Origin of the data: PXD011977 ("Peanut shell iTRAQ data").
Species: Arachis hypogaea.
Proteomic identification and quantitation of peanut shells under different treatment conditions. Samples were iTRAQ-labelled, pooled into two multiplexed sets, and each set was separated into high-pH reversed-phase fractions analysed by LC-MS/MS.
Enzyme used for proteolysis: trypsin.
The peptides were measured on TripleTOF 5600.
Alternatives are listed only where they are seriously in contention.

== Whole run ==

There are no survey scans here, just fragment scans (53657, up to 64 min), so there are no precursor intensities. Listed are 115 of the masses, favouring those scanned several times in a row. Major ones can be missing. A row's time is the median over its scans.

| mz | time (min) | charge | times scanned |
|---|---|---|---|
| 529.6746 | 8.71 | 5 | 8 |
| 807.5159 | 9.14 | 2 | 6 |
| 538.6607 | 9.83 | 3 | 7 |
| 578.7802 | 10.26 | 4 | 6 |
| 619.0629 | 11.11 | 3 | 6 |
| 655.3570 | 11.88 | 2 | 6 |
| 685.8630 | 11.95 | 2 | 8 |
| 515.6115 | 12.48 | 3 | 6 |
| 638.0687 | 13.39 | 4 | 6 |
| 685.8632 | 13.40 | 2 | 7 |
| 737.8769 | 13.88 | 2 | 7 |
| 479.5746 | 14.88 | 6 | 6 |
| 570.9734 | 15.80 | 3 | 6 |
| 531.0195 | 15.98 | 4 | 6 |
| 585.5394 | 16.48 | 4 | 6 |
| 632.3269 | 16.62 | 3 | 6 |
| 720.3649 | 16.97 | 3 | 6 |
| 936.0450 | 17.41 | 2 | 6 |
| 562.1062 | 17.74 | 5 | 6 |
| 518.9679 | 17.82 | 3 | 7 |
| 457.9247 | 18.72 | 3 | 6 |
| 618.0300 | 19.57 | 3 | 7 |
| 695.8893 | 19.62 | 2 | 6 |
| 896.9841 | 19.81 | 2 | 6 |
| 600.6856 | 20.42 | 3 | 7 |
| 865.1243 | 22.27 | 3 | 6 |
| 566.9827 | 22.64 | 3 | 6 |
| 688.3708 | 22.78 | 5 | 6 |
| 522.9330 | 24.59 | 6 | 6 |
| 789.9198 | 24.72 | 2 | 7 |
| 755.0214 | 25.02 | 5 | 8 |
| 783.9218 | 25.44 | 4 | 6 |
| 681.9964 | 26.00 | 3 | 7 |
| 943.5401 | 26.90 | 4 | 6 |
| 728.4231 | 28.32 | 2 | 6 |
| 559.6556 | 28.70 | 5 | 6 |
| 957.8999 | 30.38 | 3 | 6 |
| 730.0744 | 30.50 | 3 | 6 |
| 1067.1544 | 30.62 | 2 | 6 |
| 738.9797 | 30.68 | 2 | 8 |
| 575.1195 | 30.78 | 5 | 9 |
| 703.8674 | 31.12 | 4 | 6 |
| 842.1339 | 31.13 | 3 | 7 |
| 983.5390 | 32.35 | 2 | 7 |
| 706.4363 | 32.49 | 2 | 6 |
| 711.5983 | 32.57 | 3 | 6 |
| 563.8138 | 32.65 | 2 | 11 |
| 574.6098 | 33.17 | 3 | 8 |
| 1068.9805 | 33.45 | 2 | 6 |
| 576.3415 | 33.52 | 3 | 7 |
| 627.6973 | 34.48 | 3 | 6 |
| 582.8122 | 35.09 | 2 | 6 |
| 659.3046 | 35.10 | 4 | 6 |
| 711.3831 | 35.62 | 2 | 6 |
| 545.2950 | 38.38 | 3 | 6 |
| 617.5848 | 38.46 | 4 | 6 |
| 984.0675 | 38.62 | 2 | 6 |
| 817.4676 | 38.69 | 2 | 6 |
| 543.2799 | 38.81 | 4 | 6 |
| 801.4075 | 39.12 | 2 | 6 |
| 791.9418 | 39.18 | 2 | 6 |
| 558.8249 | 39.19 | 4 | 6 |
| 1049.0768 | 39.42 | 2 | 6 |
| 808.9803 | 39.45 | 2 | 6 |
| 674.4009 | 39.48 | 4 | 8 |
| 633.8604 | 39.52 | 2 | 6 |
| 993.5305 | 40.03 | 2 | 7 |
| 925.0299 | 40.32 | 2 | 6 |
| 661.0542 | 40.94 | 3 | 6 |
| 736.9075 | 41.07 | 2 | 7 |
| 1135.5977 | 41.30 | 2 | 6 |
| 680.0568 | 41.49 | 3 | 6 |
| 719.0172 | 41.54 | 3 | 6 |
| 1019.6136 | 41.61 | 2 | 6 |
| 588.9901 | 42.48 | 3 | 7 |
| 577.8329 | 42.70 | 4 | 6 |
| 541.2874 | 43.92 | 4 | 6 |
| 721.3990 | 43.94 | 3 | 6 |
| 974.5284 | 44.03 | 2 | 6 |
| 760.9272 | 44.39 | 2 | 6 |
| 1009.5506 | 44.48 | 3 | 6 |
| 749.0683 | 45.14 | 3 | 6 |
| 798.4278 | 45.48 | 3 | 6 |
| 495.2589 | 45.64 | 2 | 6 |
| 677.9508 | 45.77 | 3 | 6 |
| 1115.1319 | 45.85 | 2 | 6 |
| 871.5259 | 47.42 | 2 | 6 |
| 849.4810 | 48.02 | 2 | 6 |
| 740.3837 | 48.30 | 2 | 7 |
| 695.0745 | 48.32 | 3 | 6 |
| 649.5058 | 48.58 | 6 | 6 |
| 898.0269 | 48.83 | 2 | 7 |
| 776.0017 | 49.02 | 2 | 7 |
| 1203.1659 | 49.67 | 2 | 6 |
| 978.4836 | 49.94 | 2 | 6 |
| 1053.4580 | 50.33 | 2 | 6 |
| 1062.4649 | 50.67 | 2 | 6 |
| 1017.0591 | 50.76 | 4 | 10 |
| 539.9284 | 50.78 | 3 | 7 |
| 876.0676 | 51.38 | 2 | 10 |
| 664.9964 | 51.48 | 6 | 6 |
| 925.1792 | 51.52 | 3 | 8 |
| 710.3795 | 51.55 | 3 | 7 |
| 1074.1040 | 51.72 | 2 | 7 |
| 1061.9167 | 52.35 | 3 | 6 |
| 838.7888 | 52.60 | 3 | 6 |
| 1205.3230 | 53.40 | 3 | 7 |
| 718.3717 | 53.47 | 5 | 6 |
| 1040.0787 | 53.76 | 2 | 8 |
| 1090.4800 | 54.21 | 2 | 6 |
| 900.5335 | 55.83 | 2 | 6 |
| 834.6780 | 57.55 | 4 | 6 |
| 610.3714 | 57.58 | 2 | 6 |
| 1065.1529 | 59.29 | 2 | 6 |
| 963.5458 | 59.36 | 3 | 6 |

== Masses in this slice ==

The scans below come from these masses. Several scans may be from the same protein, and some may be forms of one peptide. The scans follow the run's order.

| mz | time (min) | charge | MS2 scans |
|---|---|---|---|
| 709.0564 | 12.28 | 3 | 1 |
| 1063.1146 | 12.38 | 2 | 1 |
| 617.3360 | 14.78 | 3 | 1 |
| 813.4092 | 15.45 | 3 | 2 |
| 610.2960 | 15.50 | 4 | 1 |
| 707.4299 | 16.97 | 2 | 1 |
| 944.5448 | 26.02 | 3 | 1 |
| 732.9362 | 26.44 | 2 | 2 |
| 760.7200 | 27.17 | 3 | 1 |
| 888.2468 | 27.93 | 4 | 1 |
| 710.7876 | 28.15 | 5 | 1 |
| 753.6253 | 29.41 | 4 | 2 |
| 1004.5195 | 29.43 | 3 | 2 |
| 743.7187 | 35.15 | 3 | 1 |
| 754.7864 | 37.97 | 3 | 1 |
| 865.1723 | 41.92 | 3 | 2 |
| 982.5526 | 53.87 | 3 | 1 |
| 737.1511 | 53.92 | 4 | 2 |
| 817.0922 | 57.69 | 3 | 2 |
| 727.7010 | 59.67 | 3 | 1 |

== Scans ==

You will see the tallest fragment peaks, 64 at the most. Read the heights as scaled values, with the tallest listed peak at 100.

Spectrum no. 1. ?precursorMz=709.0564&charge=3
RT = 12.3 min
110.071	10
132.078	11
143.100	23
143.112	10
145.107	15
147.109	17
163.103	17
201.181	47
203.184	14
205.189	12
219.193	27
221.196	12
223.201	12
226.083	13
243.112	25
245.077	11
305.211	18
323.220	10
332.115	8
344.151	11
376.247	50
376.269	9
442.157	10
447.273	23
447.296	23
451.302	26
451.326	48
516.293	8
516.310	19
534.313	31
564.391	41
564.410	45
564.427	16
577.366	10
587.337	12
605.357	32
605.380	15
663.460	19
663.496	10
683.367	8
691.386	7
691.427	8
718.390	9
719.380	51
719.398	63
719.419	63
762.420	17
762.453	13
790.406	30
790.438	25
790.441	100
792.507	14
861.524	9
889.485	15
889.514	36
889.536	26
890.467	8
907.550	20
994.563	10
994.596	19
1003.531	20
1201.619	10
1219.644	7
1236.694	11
Candidate: [iTRAQ8plex]-AASANAVNQSDEVLK[iTRAQ8plex]
Assignment confidence: almost certain
Assignments: 451.326 is y1, 564.410 is y2, 663.460 is y3, 792.507 is y4, 907.550 is y5, 994.563 is y6, 1236.694 is y8, 376.247 is b1, 534.313 is b3, 605.357 is b4, 719.398 is b5, 790.438 is b6, 889.514 is b7, 1003.531 is b8, 889.536 is y5-H2O, 1219.644 is y8-NH3, 516.310 is b3-H2O, 587.337 is b4-H2O, 1201.619 is b10-NH3, 305.211 is intact tag

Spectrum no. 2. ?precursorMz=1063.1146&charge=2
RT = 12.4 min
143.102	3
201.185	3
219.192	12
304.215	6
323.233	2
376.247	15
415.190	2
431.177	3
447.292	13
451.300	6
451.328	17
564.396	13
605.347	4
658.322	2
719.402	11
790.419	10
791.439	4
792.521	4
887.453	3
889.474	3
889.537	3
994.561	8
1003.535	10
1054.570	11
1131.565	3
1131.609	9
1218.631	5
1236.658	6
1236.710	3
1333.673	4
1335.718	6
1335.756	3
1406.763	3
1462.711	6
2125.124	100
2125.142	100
Same neutral mass as scan 1, at another charge and at about the same time. Recurring here: scan 1's b1, b4, b5, b8, y2, y4 and y6.
Candidate: [iTRAQ8plex]-AASANAVNQSDEVLK[iTRAQ8plex]
Assignment confidence: almost certain
Assignments: 564.396 is y2, 792.521 is y4, 994.561 is y6, 1236.658 is y8, 1335.756 is y9, 1406.763 is y10, 376.247 is b1, 447.292 is b2, 605.347 is b4, 719.402 is b5, 790.419 is b6, 1003.535 is b8, 1131.609 is b9, 1218.631 is b10, 1333.673 is b11, 1462.711 is b12, 889.537 is y5-H2O, 1054.570 is prec-NH3^2, 431.177 is int. SDEV

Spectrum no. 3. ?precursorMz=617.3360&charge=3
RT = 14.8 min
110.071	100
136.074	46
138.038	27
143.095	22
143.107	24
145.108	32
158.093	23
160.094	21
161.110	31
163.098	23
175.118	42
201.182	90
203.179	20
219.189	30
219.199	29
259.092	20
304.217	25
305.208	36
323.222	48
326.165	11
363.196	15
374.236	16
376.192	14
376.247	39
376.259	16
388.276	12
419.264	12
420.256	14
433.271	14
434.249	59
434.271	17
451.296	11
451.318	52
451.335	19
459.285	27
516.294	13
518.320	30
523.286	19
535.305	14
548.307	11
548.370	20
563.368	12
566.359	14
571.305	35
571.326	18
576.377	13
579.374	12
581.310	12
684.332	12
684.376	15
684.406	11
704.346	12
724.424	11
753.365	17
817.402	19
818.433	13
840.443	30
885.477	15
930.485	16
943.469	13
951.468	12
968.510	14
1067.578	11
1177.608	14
Candidate: [iTRAQ8plex]-EHIVHLLANEQSR
Assignment confidence: almost certain
Assignments: 175.118 is y1, 704.346 is y6, 817.402 is y7, 930.485 is y8, 1067.578 is y9, 434.249 is b1, 571.305 is b2, 684.406 is b3, 158.093 is y1-NH3, 110.071 is immonium H, 305.208 is intact tag

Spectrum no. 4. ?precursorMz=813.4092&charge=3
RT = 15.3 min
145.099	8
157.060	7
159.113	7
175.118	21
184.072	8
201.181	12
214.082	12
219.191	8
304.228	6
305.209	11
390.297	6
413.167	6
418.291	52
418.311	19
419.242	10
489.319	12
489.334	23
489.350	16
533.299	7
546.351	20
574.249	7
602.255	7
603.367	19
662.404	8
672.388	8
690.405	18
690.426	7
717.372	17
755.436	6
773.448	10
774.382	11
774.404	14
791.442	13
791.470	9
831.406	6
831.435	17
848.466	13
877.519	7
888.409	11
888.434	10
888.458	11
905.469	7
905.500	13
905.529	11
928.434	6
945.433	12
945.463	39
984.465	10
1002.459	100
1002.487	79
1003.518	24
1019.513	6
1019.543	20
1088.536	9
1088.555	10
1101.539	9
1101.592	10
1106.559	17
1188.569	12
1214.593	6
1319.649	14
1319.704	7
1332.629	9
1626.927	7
Candidate: [iTRAQ8plex]-LAGGSTGGNSSGSVGGGGGPSNMLR
Assignment confidence: almost certain
Assignments: 175.118 is y1, 419.242 is y3, 717.372 is y6, 774.382 is y7, 831.406 is y8, 888.434 is y9, 945.463 is y10, 1002.487 is y11, 1101.539 is y12, 1188.569 is y13, 1332.629 is y15, 418.291 is b1, 489.334 is b2, 546.351 is b3, 603.367 is b4, 690.405 is b5, 791.470 is b6, 848.466 is b7, 905.500 is b8, 1019.543 is b9, 1106.559 is b10, 928.434 is y10-NH3, 984.465 is y11-H2O, 1002.459 is y24-NH3^2, 672.388 is b5-H2O, 773.448 is b6-H2O, 1088.555 is b10-H2O, 1319.649 is b13-H2O, 390.297 is a1, 305.209 is intact tag

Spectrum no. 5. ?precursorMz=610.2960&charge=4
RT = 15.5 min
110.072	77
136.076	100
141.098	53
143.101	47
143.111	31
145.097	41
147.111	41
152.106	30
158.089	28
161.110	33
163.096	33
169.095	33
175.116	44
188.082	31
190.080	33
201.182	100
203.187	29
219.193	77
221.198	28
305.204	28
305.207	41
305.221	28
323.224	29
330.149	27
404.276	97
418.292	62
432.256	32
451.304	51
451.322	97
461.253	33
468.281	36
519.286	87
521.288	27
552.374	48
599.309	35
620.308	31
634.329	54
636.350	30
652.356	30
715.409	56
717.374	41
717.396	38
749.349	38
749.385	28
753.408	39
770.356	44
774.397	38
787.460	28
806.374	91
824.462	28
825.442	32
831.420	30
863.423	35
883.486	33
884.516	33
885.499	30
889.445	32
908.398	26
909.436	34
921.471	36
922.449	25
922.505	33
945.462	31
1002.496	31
Same neutral mass as scan 4, in a different charge state and at about the same time. The peaks in common include scan 4's b1, y1, y6, y7, y8, y10 and y11.
Candidate: [iTRAQ8plex]-LAGGSTGGNSSGSVGGGGGPSNMLR
Assignment confidence: highly likely
Assignments: 175.116 is y1, 620.308 is y5, 717.374 is y6, 774.397 is y7, 831.420 is y8, 945.462 is y10, 1002.496 is y11, 418.292 is b1, 158.089 is y1-NH3

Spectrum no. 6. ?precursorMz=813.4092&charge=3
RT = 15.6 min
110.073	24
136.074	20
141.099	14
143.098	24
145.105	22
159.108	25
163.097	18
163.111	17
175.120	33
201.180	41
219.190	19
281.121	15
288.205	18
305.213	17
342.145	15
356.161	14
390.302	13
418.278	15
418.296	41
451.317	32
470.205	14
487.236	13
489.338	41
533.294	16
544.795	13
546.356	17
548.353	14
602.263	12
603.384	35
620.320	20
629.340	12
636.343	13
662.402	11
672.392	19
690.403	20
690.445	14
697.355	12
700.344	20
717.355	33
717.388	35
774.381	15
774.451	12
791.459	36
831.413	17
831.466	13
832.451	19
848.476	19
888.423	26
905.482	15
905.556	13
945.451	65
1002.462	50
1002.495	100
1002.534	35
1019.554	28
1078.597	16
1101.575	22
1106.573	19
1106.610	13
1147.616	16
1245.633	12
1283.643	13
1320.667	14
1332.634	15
Same precursor as scan 4 and at about the same time. Shared peaks include scan 4's b9, b10, y1, y7, y8, y9, y10 and y15.
Candidate: [iTRAQ8plex]-LAGGSTGGNSSGSVGGGGGPSNMLR
Assignment confidence: almost certain
Assignments: 175.120 is y1, 288.205 is y2, 533.294 is y4, 620.320 is y5, 774.381 is y7, 831.413 is y8, 888.423 is y9, 945.451 is y10, 1002.462 is y11, 1332.634 is y15, 418.296 is b1, 489.338 is b2, 546.356 is b3, 603.384 is b4, 690.403 is b5, 791.459 is b6, 848.476 is b7, 905.482 is b8, 1019.554 is b9, 1106.573 is b10, 700.344 is y6-NH3, 672.392 is b5-H2O, 1002.534 is b9-NH3, 390.302 is a1, 305.213 is intact tag

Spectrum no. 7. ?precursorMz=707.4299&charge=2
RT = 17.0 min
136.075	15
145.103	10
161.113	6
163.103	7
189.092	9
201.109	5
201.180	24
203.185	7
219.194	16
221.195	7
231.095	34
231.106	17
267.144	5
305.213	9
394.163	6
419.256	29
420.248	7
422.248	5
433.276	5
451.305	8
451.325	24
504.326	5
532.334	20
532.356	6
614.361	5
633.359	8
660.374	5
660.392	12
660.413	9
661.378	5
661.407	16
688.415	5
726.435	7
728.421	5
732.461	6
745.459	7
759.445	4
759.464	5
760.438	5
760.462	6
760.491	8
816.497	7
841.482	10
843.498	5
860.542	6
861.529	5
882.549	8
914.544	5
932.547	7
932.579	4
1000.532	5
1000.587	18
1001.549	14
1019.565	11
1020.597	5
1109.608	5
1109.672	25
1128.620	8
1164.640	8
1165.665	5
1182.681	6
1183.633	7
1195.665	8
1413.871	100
Candidate: [iTRAQ8plex]-GGLGVGAFK[iTRAQ8plex]
Assignment confidence: highly likely
Assignments: 451.325 is y1, 726.435 is y4, 882.549 is y6, 419.256 is b2, 532.334 is b3, 745.459 is b6, 816.497 is b7

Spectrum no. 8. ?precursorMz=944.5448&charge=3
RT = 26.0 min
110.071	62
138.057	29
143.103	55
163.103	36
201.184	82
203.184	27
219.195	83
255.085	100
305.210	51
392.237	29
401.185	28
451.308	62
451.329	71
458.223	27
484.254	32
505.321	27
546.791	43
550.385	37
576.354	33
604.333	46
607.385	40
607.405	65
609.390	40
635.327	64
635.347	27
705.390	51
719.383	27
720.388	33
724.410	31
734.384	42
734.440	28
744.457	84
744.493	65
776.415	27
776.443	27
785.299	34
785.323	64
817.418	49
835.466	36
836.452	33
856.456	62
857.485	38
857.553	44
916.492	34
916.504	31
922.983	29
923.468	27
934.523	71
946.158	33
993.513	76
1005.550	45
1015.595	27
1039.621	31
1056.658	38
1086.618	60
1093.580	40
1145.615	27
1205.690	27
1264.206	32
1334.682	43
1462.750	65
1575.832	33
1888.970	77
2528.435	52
Candidate: [iTRAQ8plex]-SGADVTVASAGNQLTVQALHGVK[iTRAQ8plex]
Assignment confidence: almost certain
Assignments: 550.385 is y2, 607.405 is y3, 744.457 is y4, 857.553 is y5, 1056.658 is y7, 635.327 is b4, 734.384 is b5, 934.523 is b7, 1005.550 is b8, 1334.682 is b12, 1462.750 is b13, 1575.832 is b14, 1039.621 is y7-NH3, 916.504 is b7-H2O, 1145.615 is b10-H2O, 110.071 is immonium H, 305.210 is intact tag

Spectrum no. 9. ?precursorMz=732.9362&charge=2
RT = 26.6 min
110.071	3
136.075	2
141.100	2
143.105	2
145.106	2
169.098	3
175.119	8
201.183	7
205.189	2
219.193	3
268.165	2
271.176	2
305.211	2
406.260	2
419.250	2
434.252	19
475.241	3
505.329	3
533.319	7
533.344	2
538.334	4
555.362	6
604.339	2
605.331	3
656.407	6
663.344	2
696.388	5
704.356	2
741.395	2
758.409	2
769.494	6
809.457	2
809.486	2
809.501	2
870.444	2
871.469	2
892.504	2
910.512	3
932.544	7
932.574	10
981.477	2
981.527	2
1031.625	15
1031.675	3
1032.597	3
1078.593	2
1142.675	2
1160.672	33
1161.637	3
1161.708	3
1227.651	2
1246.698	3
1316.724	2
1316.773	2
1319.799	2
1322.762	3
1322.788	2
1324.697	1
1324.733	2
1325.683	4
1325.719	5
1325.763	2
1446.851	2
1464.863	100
Candidate: [iTRAQ8plex]-EVYLTPAVLR
Assignment confidence: almost certain
Assignments: 175.119 is y1, 555.362 is y5, 656.407 is y6, 769.494 is y7, 932.544 is y8, 1031.625 is y9, 434.252 is b1, 533.319 is b2, 696.388 is b3, 809.457 is b4, 910.512 is b5, 1078.593 is b7, 271.176 is y2-NH3, 538.334 is y5-NH3, 892.504 is b5-H2O, 406.260 is a1, 505.329 is a2, 1464.863 is prec, 268.165 is int. PAV, 136.075 is immonium Y, 305.211 is intact tag

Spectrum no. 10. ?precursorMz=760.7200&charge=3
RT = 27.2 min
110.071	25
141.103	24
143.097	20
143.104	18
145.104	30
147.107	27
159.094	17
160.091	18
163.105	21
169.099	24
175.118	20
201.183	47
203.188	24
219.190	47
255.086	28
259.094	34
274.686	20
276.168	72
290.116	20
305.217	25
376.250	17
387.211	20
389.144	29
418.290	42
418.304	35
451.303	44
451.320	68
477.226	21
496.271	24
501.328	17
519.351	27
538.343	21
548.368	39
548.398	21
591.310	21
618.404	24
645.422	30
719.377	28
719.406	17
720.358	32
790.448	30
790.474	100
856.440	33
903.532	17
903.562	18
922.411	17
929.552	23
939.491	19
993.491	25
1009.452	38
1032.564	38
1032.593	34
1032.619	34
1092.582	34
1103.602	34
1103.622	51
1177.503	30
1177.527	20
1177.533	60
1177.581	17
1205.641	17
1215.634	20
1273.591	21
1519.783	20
Candidate: [iTRAQ8plex]-LTVGDLEAPASSDELSDTR
Assignment confidence: almost certain
Assignments: 175.118 is y1, 276.168 is y2, 591.310 is y5, 720.358 is y6, 922.411 is y8, 1009.452 is y9, 1177.533 is y11, 418.290 is b1, 519.351 is b2, 618.404 is b3, 790.474 is b5, 903.532 is b6, 1032.593 is b7, 1103.622 is b8, 501.328 is b2-H2O

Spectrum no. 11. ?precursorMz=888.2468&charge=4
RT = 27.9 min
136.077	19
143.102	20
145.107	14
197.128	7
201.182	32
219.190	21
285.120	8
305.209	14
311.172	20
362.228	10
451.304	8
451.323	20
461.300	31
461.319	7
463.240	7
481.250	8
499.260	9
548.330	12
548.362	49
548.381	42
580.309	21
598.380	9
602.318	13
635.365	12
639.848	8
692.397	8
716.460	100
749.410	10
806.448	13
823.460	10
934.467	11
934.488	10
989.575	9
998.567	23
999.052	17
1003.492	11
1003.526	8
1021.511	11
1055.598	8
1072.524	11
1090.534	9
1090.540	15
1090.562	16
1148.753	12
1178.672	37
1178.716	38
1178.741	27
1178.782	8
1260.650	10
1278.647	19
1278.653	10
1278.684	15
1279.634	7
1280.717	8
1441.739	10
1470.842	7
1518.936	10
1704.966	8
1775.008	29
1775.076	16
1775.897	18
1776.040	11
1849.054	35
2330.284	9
Candidate: [iTRAQ8plex]-GVSSGGGQSSLGYLFGSGEGEALK[iTRAQ8plex]PAPK[iTRAQ8plex]
Assignment confidence: almost certain
Assignments: 451.323 is y1, 548.362 is y2, 716.460 is y4, 1148.753 is y5, 1518.936 is y9, 1849.054 is y13, 998.567 is y14^2, 362.228 is b1, 461.300 is b2, 548.330 is b3, 635.365 is b4, 692.397 is b5, 749.410 is b6, 934.488 is b8, 1021.511 is b9, 1278.653 is b12, 1441.739 is b13, 1775.008 is y12-NH3, 989.575 is y14-H2O^2, 1003.526 is b9-H2O, 1090.540 is b10-H2O, 1260.650 is b12-H2O, 136.077 is immonium Y, 305.209 is intact tag

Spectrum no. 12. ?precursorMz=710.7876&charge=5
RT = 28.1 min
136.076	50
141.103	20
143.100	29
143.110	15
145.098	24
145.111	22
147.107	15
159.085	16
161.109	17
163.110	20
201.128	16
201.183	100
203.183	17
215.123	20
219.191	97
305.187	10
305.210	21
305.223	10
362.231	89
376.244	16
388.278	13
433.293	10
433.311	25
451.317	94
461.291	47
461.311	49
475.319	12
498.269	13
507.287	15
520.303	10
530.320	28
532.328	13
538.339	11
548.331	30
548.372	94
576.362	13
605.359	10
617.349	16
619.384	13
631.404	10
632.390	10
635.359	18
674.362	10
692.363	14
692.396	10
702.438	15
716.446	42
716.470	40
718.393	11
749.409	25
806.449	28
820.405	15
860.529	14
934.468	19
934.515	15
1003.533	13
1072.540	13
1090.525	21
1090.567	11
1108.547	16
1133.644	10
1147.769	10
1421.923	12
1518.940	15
The same neutral mass as scan 11, at another charge and at about the same time. Shared peaks include that scan's b3, b4, b5, b6, y1, y2, y4 and y9.
Candidate: [iTRAQ8plex]-GVSSGGGQSSLGYLFGSGEGEALK[iTRAQ8plex]PAPK[iTRAQ8plex]
Assignment confidence: highly likely
Assignments: 451.317 is y1, 548.372 is y2, 716.470 is y4, 1518.940 is y9, 934.515 is y22^3, 362.231 is b1, 461.311 is b2, 548.331 is b3, 635.359 is b4, 692.396 is b5, 749.409 is b6, 1108.547 is b10, 530.320 is b3-H2O, 617.349 is b4-H2O, 1090.525 is b10-H2O, 433.311 is a2, 136.076 is immonium Y, 305.210 is intact tag

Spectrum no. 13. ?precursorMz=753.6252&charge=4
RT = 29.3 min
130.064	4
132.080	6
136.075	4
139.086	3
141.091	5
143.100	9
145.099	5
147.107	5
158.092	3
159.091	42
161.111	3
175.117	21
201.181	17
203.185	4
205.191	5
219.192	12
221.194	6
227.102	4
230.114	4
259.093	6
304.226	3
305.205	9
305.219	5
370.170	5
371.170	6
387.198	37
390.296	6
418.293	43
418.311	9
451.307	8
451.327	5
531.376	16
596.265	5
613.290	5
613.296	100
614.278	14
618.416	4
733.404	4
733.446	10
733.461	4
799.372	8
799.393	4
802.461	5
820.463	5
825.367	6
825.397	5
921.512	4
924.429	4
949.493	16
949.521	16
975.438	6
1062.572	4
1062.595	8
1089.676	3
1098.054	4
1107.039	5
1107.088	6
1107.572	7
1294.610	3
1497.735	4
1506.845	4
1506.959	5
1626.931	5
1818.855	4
Candidate: [iTRAQ8plex]-IISDSEIMK[iTRAQ8plex]EDDNNWPEPDR
Assignment confidence: almost certain
Assignments: 175.117 is y1, 387.198 is y3, 613.296 is y5, 799.372 is y6, 1818.855 is y12, 975.438 is y13^2, 418.293 is b1, 531.376 is b2, 618.416 is b3, 733.446 is b4, 820.463 is b5, 949.521 is b6, 1062.595 is b7, 158.092 is y1-NH3, 370.170 is y3-NH3, 596.265 is y5-NH3, 802.461 is b5-H2O, 1098.054 is b14-H2O^2, 390.296 is a1, 921.512 is a6, 227.102 is int. PE, 159.091 is immonium W

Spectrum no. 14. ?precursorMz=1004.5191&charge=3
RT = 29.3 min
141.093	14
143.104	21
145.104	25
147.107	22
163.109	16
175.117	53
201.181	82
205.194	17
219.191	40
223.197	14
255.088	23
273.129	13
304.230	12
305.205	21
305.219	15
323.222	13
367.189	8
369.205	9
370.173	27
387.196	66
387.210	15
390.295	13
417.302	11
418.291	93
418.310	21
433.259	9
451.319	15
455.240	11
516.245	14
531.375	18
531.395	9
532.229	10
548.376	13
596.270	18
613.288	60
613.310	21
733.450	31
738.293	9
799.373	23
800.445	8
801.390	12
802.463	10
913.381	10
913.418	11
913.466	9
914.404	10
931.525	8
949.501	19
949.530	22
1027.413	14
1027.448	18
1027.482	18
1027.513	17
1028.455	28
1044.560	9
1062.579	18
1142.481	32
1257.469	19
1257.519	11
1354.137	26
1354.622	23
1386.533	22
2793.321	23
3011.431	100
The same neutral mass as scan 13, at another charge and at about the same time. The peaks in common include that scan's b2, b4, b6, b7, y1, y3, y5 and y6.
Candidate: [iTRAQ8plex]-IISDSEIMK[iTRAQ8plex]EDDNNWPEPDR
Assignment confidence: almost certain
Assignments: 175.117 is y1, 387.196 is y3, 516.245 is y4, 613.288 is y5, 799.373 is y6, 913.418 is y7, 1027.448 is y8, 1142.481 is y9, 1257.519 is y10, 1386.533 is y11, 418.291 is b1, 531.375 is b2, 733.450 is b4, 949.501 is b6, 1062.579 is b7, 370.173 is y3-NH3, 596.270 is y5-NH3, 802.463 is b5-H2O, 1044.560 is b7-H2O, 390.295 is a1

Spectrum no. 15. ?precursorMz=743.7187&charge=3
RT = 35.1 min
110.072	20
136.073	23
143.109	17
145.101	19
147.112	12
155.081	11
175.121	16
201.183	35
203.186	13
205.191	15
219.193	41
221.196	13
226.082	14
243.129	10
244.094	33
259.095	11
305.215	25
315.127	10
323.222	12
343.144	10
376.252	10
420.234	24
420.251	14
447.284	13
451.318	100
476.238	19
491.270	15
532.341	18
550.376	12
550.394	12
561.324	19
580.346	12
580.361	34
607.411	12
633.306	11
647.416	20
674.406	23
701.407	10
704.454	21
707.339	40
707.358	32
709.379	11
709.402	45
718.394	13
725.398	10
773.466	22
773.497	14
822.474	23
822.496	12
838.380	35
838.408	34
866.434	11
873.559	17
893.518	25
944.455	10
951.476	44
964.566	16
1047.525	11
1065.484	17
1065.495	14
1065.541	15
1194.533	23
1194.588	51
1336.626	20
Candidate: [iTRAQ8plex]-DATDMLNEAAALEEK[iTRAQ8plex]
Assignment confidence: almost certain
Assignments: 451.318 is y1, 580.361 is y2, 709.402 is y3, 822.496 is y4, 893.518 is y5, 964.566 is y6, 420.234 is b1, 491.270 is b2, 707.358 is b4, 838.380 is b5, 951.476 is b6, 1336.626 is b10, 1047.525 is b7-H2O, 315.127 is int. NEA, 305.215 is intact tag

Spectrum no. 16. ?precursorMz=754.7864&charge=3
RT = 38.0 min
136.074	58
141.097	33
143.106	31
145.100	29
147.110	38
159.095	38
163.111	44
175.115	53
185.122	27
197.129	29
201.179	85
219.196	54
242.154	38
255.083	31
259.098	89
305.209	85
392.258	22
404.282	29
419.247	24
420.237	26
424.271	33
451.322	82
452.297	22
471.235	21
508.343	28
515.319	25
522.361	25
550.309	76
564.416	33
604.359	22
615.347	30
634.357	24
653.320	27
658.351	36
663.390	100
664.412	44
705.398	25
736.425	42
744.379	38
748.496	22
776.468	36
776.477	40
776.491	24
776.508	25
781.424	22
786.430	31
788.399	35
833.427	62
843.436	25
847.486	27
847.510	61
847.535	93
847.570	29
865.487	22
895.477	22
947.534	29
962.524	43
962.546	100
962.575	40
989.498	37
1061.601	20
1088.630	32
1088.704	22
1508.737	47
Candidate: [iTRAQ8plex]-STGIIAIQLVPGDELK[iTRAQ8plex]
Assignment confidence: almost certain
Assignments: 451.322 is y1, 865.487 is y5, 962.546 is y6, 1061.601 is y7, 550.309 is b3, 663.390 is b4, 776.477 is b5, 847.510 is b6, 847.486 is y5-H2O, 305.209 is intact tag

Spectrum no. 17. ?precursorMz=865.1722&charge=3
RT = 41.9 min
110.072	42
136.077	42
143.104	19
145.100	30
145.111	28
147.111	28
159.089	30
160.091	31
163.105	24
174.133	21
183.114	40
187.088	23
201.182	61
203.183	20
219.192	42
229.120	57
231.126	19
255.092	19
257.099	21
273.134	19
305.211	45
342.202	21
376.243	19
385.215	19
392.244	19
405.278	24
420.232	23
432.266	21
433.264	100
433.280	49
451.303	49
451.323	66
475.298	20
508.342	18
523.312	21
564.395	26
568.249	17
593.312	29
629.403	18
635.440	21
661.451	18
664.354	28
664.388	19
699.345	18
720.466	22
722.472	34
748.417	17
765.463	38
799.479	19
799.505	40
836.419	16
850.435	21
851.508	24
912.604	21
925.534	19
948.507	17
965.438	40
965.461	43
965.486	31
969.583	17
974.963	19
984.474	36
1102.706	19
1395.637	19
Candidate: [iTRAQ8plex]-QPVGIIGNN[Deamidated]GILFNESALK[iTRAQ8plex]
Assignment confidence: about even
Alternative assignments: [iTRAQ8plex]-QPVGIIGNNGILFNESALK[iTRAQ8plex] at M+1 (less likely); [iTRAQ8plex]-QPVGIIGN[Deamidated]NGILFNESALK[iTRAQ8plex] (less likely); [iTRAQ8plex]-QPVGIIGNNGILFN[Deamidated]ESALK[iTRAQ8plex] (less likely)
Assignments, taking the likeliest candidate: 451.323 is y1, 564.395 is y2, 635.440 is y3, 722.472 is y4, 851.508 is y5, 433.264 is b1, 629.403 is b3, 799.505 is b5, 405.278 is a1, 305.211 is intact tag

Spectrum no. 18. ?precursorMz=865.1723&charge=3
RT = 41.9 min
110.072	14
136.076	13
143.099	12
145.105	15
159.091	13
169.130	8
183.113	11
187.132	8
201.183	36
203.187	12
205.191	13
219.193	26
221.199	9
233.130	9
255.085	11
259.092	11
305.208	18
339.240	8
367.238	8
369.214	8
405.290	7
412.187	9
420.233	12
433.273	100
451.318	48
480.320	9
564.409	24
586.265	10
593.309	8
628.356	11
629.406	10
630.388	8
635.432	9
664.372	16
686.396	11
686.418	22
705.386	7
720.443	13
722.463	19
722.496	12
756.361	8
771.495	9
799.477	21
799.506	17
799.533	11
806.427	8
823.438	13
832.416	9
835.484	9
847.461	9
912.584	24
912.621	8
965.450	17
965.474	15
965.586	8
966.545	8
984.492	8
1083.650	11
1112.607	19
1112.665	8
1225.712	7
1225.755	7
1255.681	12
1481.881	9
Candidate: [iTRAQ8plex]-QPVGIIGNN[Deamidated]GILFNESALK[iTRAQ8plex]
Assignment confidence: highly likely
Assignments: 451.318 is y1, 564.409 is y2, 635.432 is y3, 722.463 is y4, 1112.607 is y7, 1225.712 is y8, 433.273 is b1, 686.418 is b4, 799.506 is b5, 912.584 is b6, 1083.650 is b8, 1255.681 is b10, 1481.881 is b12, 480.320 is int. PVGII

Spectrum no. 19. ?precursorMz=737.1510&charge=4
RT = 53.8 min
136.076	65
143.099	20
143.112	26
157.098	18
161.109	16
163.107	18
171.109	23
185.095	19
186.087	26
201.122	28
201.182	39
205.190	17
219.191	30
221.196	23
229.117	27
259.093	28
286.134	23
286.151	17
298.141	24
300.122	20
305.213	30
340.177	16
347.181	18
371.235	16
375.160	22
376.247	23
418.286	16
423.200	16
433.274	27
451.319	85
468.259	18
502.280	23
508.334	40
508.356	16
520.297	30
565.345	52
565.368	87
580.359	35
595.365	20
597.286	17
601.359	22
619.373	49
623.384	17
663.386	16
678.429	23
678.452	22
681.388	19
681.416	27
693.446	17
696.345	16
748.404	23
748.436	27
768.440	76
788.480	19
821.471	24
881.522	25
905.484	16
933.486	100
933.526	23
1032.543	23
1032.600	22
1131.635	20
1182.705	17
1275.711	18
Candidate: [iTRAQ8plex]-AGSVEGQVVEMGLTTTSLLSTEK[iTRAQ8plex]
Assignment confidence: almost certain
Assignments: 451.319 is y1, 580.359 is y2, 681.416 is y3, 768.440 is y4, 881.522 is y5, 1182.705 is y8, 376.247 is b1, 433.274 is b2, 520.297 is b3, 619.373 is b4, 748.404 is b5, 933.486 is b7, 1032.543 is b8, 1131.635 is b9, 663.386 is y3-H2O, 601.359 is b4-H2O, 305.213 is intact tag

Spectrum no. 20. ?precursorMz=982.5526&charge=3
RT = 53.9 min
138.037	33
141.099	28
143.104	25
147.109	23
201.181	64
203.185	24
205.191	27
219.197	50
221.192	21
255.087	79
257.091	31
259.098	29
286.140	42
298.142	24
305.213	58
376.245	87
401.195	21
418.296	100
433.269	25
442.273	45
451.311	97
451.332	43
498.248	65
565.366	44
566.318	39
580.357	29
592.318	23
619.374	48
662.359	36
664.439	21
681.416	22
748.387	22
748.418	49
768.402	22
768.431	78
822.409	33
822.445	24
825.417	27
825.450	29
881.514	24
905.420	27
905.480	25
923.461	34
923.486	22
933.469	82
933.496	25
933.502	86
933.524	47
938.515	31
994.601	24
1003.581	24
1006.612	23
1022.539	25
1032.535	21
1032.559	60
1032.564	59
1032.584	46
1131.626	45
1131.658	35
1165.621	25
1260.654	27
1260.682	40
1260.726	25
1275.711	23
The same neutral mass as scan 19, at another charge and at about the same time. The peaks in common include scan 19's b7, b8, b9, y1, y2, y3, y4 and y5.
Candidate: [iTRAQ8plex]-AGSVEGQVVEMGLTTTSLLSTEK[iTRAQ8plex]
Assignment confidence: almost certain
Assignments: 451.311 is y1, 580.357 is y2, 681.416 is y3, 768.431 is y4, 881.514 is y5, 994.601 is y6, 376.245 is b1, 433.269 is b2, 619.374 is b4, 748.418 is b5, 933.496 is b7, 1032.564 is b8, 1131.626 is b9, 1260.682 is b10, 286.140 is int. VEG, 305.213 is intact tag

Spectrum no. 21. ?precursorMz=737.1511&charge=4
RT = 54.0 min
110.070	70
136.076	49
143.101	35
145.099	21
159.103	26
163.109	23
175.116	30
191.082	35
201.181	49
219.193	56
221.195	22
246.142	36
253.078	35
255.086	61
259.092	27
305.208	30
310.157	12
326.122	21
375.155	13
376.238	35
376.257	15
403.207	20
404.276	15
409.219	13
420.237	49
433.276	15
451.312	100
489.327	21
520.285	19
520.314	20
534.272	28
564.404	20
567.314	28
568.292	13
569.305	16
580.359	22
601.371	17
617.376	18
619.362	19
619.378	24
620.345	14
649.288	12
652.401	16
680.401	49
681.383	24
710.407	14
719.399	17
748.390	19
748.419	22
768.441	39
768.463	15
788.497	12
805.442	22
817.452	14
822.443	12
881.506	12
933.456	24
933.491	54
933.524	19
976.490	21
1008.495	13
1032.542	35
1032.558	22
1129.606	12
The same precursor as scan 19 and at about the same time. The peaks in common include scan 19's b2, b4, b5, b7, b8, y1, y2 and y4.
Candidate: [iTRAQ8plex]-AGSVEGQVVEMGLTTTSLLSTEK[iTRAQ8plex]
Assignment confidence: highly likely
Assignments: 451.312 is y1, 580.359 is y2, 768.441 is y4, 376.257 is b1, 433.276 is b2, 619.378 is b4, 748.419 is b5, 805.442 is b6, 933.491 is b7, 1032.558 is b8, 601.371 is b4-H2O

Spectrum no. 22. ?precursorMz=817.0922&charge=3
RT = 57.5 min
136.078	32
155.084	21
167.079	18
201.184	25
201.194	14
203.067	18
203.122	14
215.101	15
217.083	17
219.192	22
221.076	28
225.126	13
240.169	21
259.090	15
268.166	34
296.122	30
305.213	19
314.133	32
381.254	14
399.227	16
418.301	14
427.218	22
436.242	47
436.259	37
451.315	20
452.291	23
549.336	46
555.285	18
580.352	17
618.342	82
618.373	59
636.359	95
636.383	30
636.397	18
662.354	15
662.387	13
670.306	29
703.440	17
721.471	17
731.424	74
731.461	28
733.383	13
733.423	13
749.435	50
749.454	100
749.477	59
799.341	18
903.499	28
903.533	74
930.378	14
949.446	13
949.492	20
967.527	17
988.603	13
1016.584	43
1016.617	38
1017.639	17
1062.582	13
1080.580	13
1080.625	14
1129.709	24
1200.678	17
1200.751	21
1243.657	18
Candidate: [iTRAQ8plex]-MLSIPGLIAPSELQDEMVDS
Assignment confidence: highly likely
Assignments: 221.076 is y2, 436.259 is b1, 549.336 is b2, 636.359 is b3, 749.454 is b4, 903.533 is b6, 1016.617 is b7, 1129.709 is b8, 1200.751 is b9, 203.067 is y2-H2O, 618.373 is b3-H2O, 731.461 is b4-H2O, 268.166 is int. IPG, 381.254 is int. IPGL, 427.218 is int. PSEL, 452.291 is int. PGLIA, 670.306 is int. PSELQD, 305.213 is intact tag

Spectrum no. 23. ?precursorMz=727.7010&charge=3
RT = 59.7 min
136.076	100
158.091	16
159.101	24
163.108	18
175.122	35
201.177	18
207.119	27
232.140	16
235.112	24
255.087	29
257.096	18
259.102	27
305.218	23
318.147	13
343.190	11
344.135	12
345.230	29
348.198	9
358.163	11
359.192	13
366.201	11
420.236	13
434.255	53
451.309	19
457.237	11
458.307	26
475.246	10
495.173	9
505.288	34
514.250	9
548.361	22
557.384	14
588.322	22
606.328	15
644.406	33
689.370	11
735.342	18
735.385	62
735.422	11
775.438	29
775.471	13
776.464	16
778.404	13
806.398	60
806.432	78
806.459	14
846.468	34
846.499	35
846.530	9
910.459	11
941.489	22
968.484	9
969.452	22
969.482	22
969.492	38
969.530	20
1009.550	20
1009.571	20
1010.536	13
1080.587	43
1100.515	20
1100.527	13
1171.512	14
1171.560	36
Candidate: [iTRAQ8plex]-EATEAYMAYAMSVLLGR at M+1
Assignment confidence: almost certain
Assignments: 175.122 is y1, 232.140 is y2, 345.230 is y3, 458.307 is y4, 557.384 is y5, 644.406 is y6, 775.438 is y7, 846.499 is y8, 1009.550 is y9, 1080.587 is y10, 434.255 is b1, 505.288 is b2, 606.328 is b3, 735.385 is b4, 806.432 is b5, 969.482 is b6, 1100.527 is b7, 1171.560 is b8, 158.091 is y1-NH3, 588.322 is b3-H2O, 941.489 is a6, 318.147 is int. MSV, 136.076 is immonium Y

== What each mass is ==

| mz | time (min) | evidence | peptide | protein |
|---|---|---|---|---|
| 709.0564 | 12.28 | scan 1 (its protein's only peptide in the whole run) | [iTRAQ8plex]-AASANAVNQSDEVLK[iTRAQ8plex] | tRNA-binding domain-containing protein (A0A445B5W2) (rests on one peptide) |
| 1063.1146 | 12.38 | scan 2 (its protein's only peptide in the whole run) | [iTRAQ8plex]-AASANAVNQSDEVLK[iTRAQ8plex] | tRNA-binding domain-containing protein (A0A445B5W2) (rests on one peptide) |
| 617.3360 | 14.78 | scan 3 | [iTRAQ8plex]-EHIVHLLANEQSR | 1,3-beta-glucan synthase (A0A444XUU4) |
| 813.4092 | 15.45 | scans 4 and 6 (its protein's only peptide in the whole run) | [iTRAQ8plex]-LAGGSTGGNSSGSVGGGGGPSNMLR | MLO (rests on one peptide) |
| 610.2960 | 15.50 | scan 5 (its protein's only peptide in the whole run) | [iTRAQ8plex]-LAGGSTGGNSSGSVGGGGGPSNMLR | MLO (rests on one peptide) |
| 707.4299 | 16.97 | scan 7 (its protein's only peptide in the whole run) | [iTRAQ8plex]-GGLGVGAFK[iTRAQ8plex] | 40S ribosomal protein (A0A445DBF3) (rests on one peptide) |
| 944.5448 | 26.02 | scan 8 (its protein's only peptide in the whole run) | [iTRAQ8plex]-SGADVTVASAGNQLTVQALHGVK[iTRAQ8plex] | DJ-1/PfpI domain-containing protein (A0A445CI93) (rests on one peptide) |
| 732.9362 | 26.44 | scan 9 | [iTRAQ8plex]-EVYLTPAVLR | Protein mago nashi isogeny (A0A444XED0) |
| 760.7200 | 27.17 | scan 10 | [iTRAQ8plex]-LTVGDLEAPASSDELSDTR | 1,3-beta-glucan synthase (A0A444XUU4) |
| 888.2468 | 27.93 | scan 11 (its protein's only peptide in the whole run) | [iTRAQ8plex]-GVSSGGGQSSLGYLFGSGEGEALK[iTRAQ8plex]PAPK[iTRAQ8plex] | Protein SPIRAL1-like (A0A444Z516) (rests on one peptide) |
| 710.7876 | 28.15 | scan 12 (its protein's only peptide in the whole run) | [iTRAQ8plex]-GVSSGGGQSSLGYLFGSGEGEALK[iTRAQ8plex]PAPK[iTRAQ8plex] | Protein SPIRAL1-like (A0A444Z516) (rests on one peptide) |
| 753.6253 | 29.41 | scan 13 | [iTRAQ8plex]-IISDSEIMK[iTRAQ8plex]EDDNNWPEPDR | Protein mago nashi isogeny (A0A444XED0) |
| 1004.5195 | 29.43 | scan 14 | [iTRAQ8plex]-IISDSEIMK[iTRAQ8plex]EDDNNWPEPDR | Protein mago nashi isogeny (A0A444XED0) |
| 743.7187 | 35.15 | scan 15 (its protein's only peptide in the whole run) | [iTRAQ8plex]-DATDMLNEAAALEEK[iTRAQ8plex] | non-specific serine/threonine protein kinase (A0A444YFZ9) (rests on one peptide) |
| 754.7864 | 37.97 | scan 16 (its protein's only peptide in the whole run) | [iTRAQ8plex]-STGIIAIQLVPGDELK[iTRAQ8plex] | DNA gyrase subunit A, chloroplastic/mitochondrial (A0A445B1K5) (rests on one peptide) |
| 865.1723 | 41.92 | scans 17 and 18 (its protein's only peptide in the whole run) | [iTRAQ8plex]-QPVGIIGNN[Deamidated]GILFNESALK[iTRAQ8plex] | methylcrotonoyl-CoA carboxylase (A0A444X3D6) (rests on one peptide) |
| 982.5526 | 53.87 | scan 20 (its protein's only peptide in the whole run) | [iTRAQ8plex]-AGSVEGQVVEMGLTTTSLLSTEK[iTRAQ8plex] | Mechanosensitive ion channel MscS domain-containing protein (A0A445AC52) (rests on one peptide) |
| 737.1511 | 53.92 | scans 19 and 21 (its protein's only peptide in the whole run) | [iTRAQ8plex]-AGSVEGQVVEMGLTTTSLLSTEK[iTRAQ8plex] | Mechanosensitive ion channel MscS domain-containing protein (A0A445AC52) (rests on one peptide) |
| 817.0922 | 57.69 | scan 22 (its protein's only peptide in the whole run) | [iTRAQ8plex]-MLSIPGLIAPSELQDEMVDS | methionine--tRNA ligase (A0A445E2D4) (rests on one peptide) |
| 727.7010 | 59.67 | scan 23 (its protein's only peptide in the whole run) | [iTRAQ8plex]-EATEAYMAYAMSVLLGR at M+1 | DNA gyrase subunit A, chloroplastic/mitochondrial (A0A445B1K5) (rests on one peptide) |

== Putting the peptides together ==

- Scans 3 and 10: 2 peptides of 1,3-beta-glucan synthase (Ahy_B09g099481, A0A444XUU4). These scans cover residues 275-287 and 1161-1179 of its 1903 residues.
- Scans 9, 13 and 14: 2 peptides of Protein mago nashi isogeny (Ahy_A09g045988, A0A444XED0). These scans cover residues 54-63 and 68-87 of its 151 residues.
- Scans 16 and 23: 2 peptides of DNA gyrase subunit A, chloroplastic/mitochondrial (Ahy_A10g047099, A0A445B1K5). These scans cover residues 109-125 and 730-745 of its 945 residues.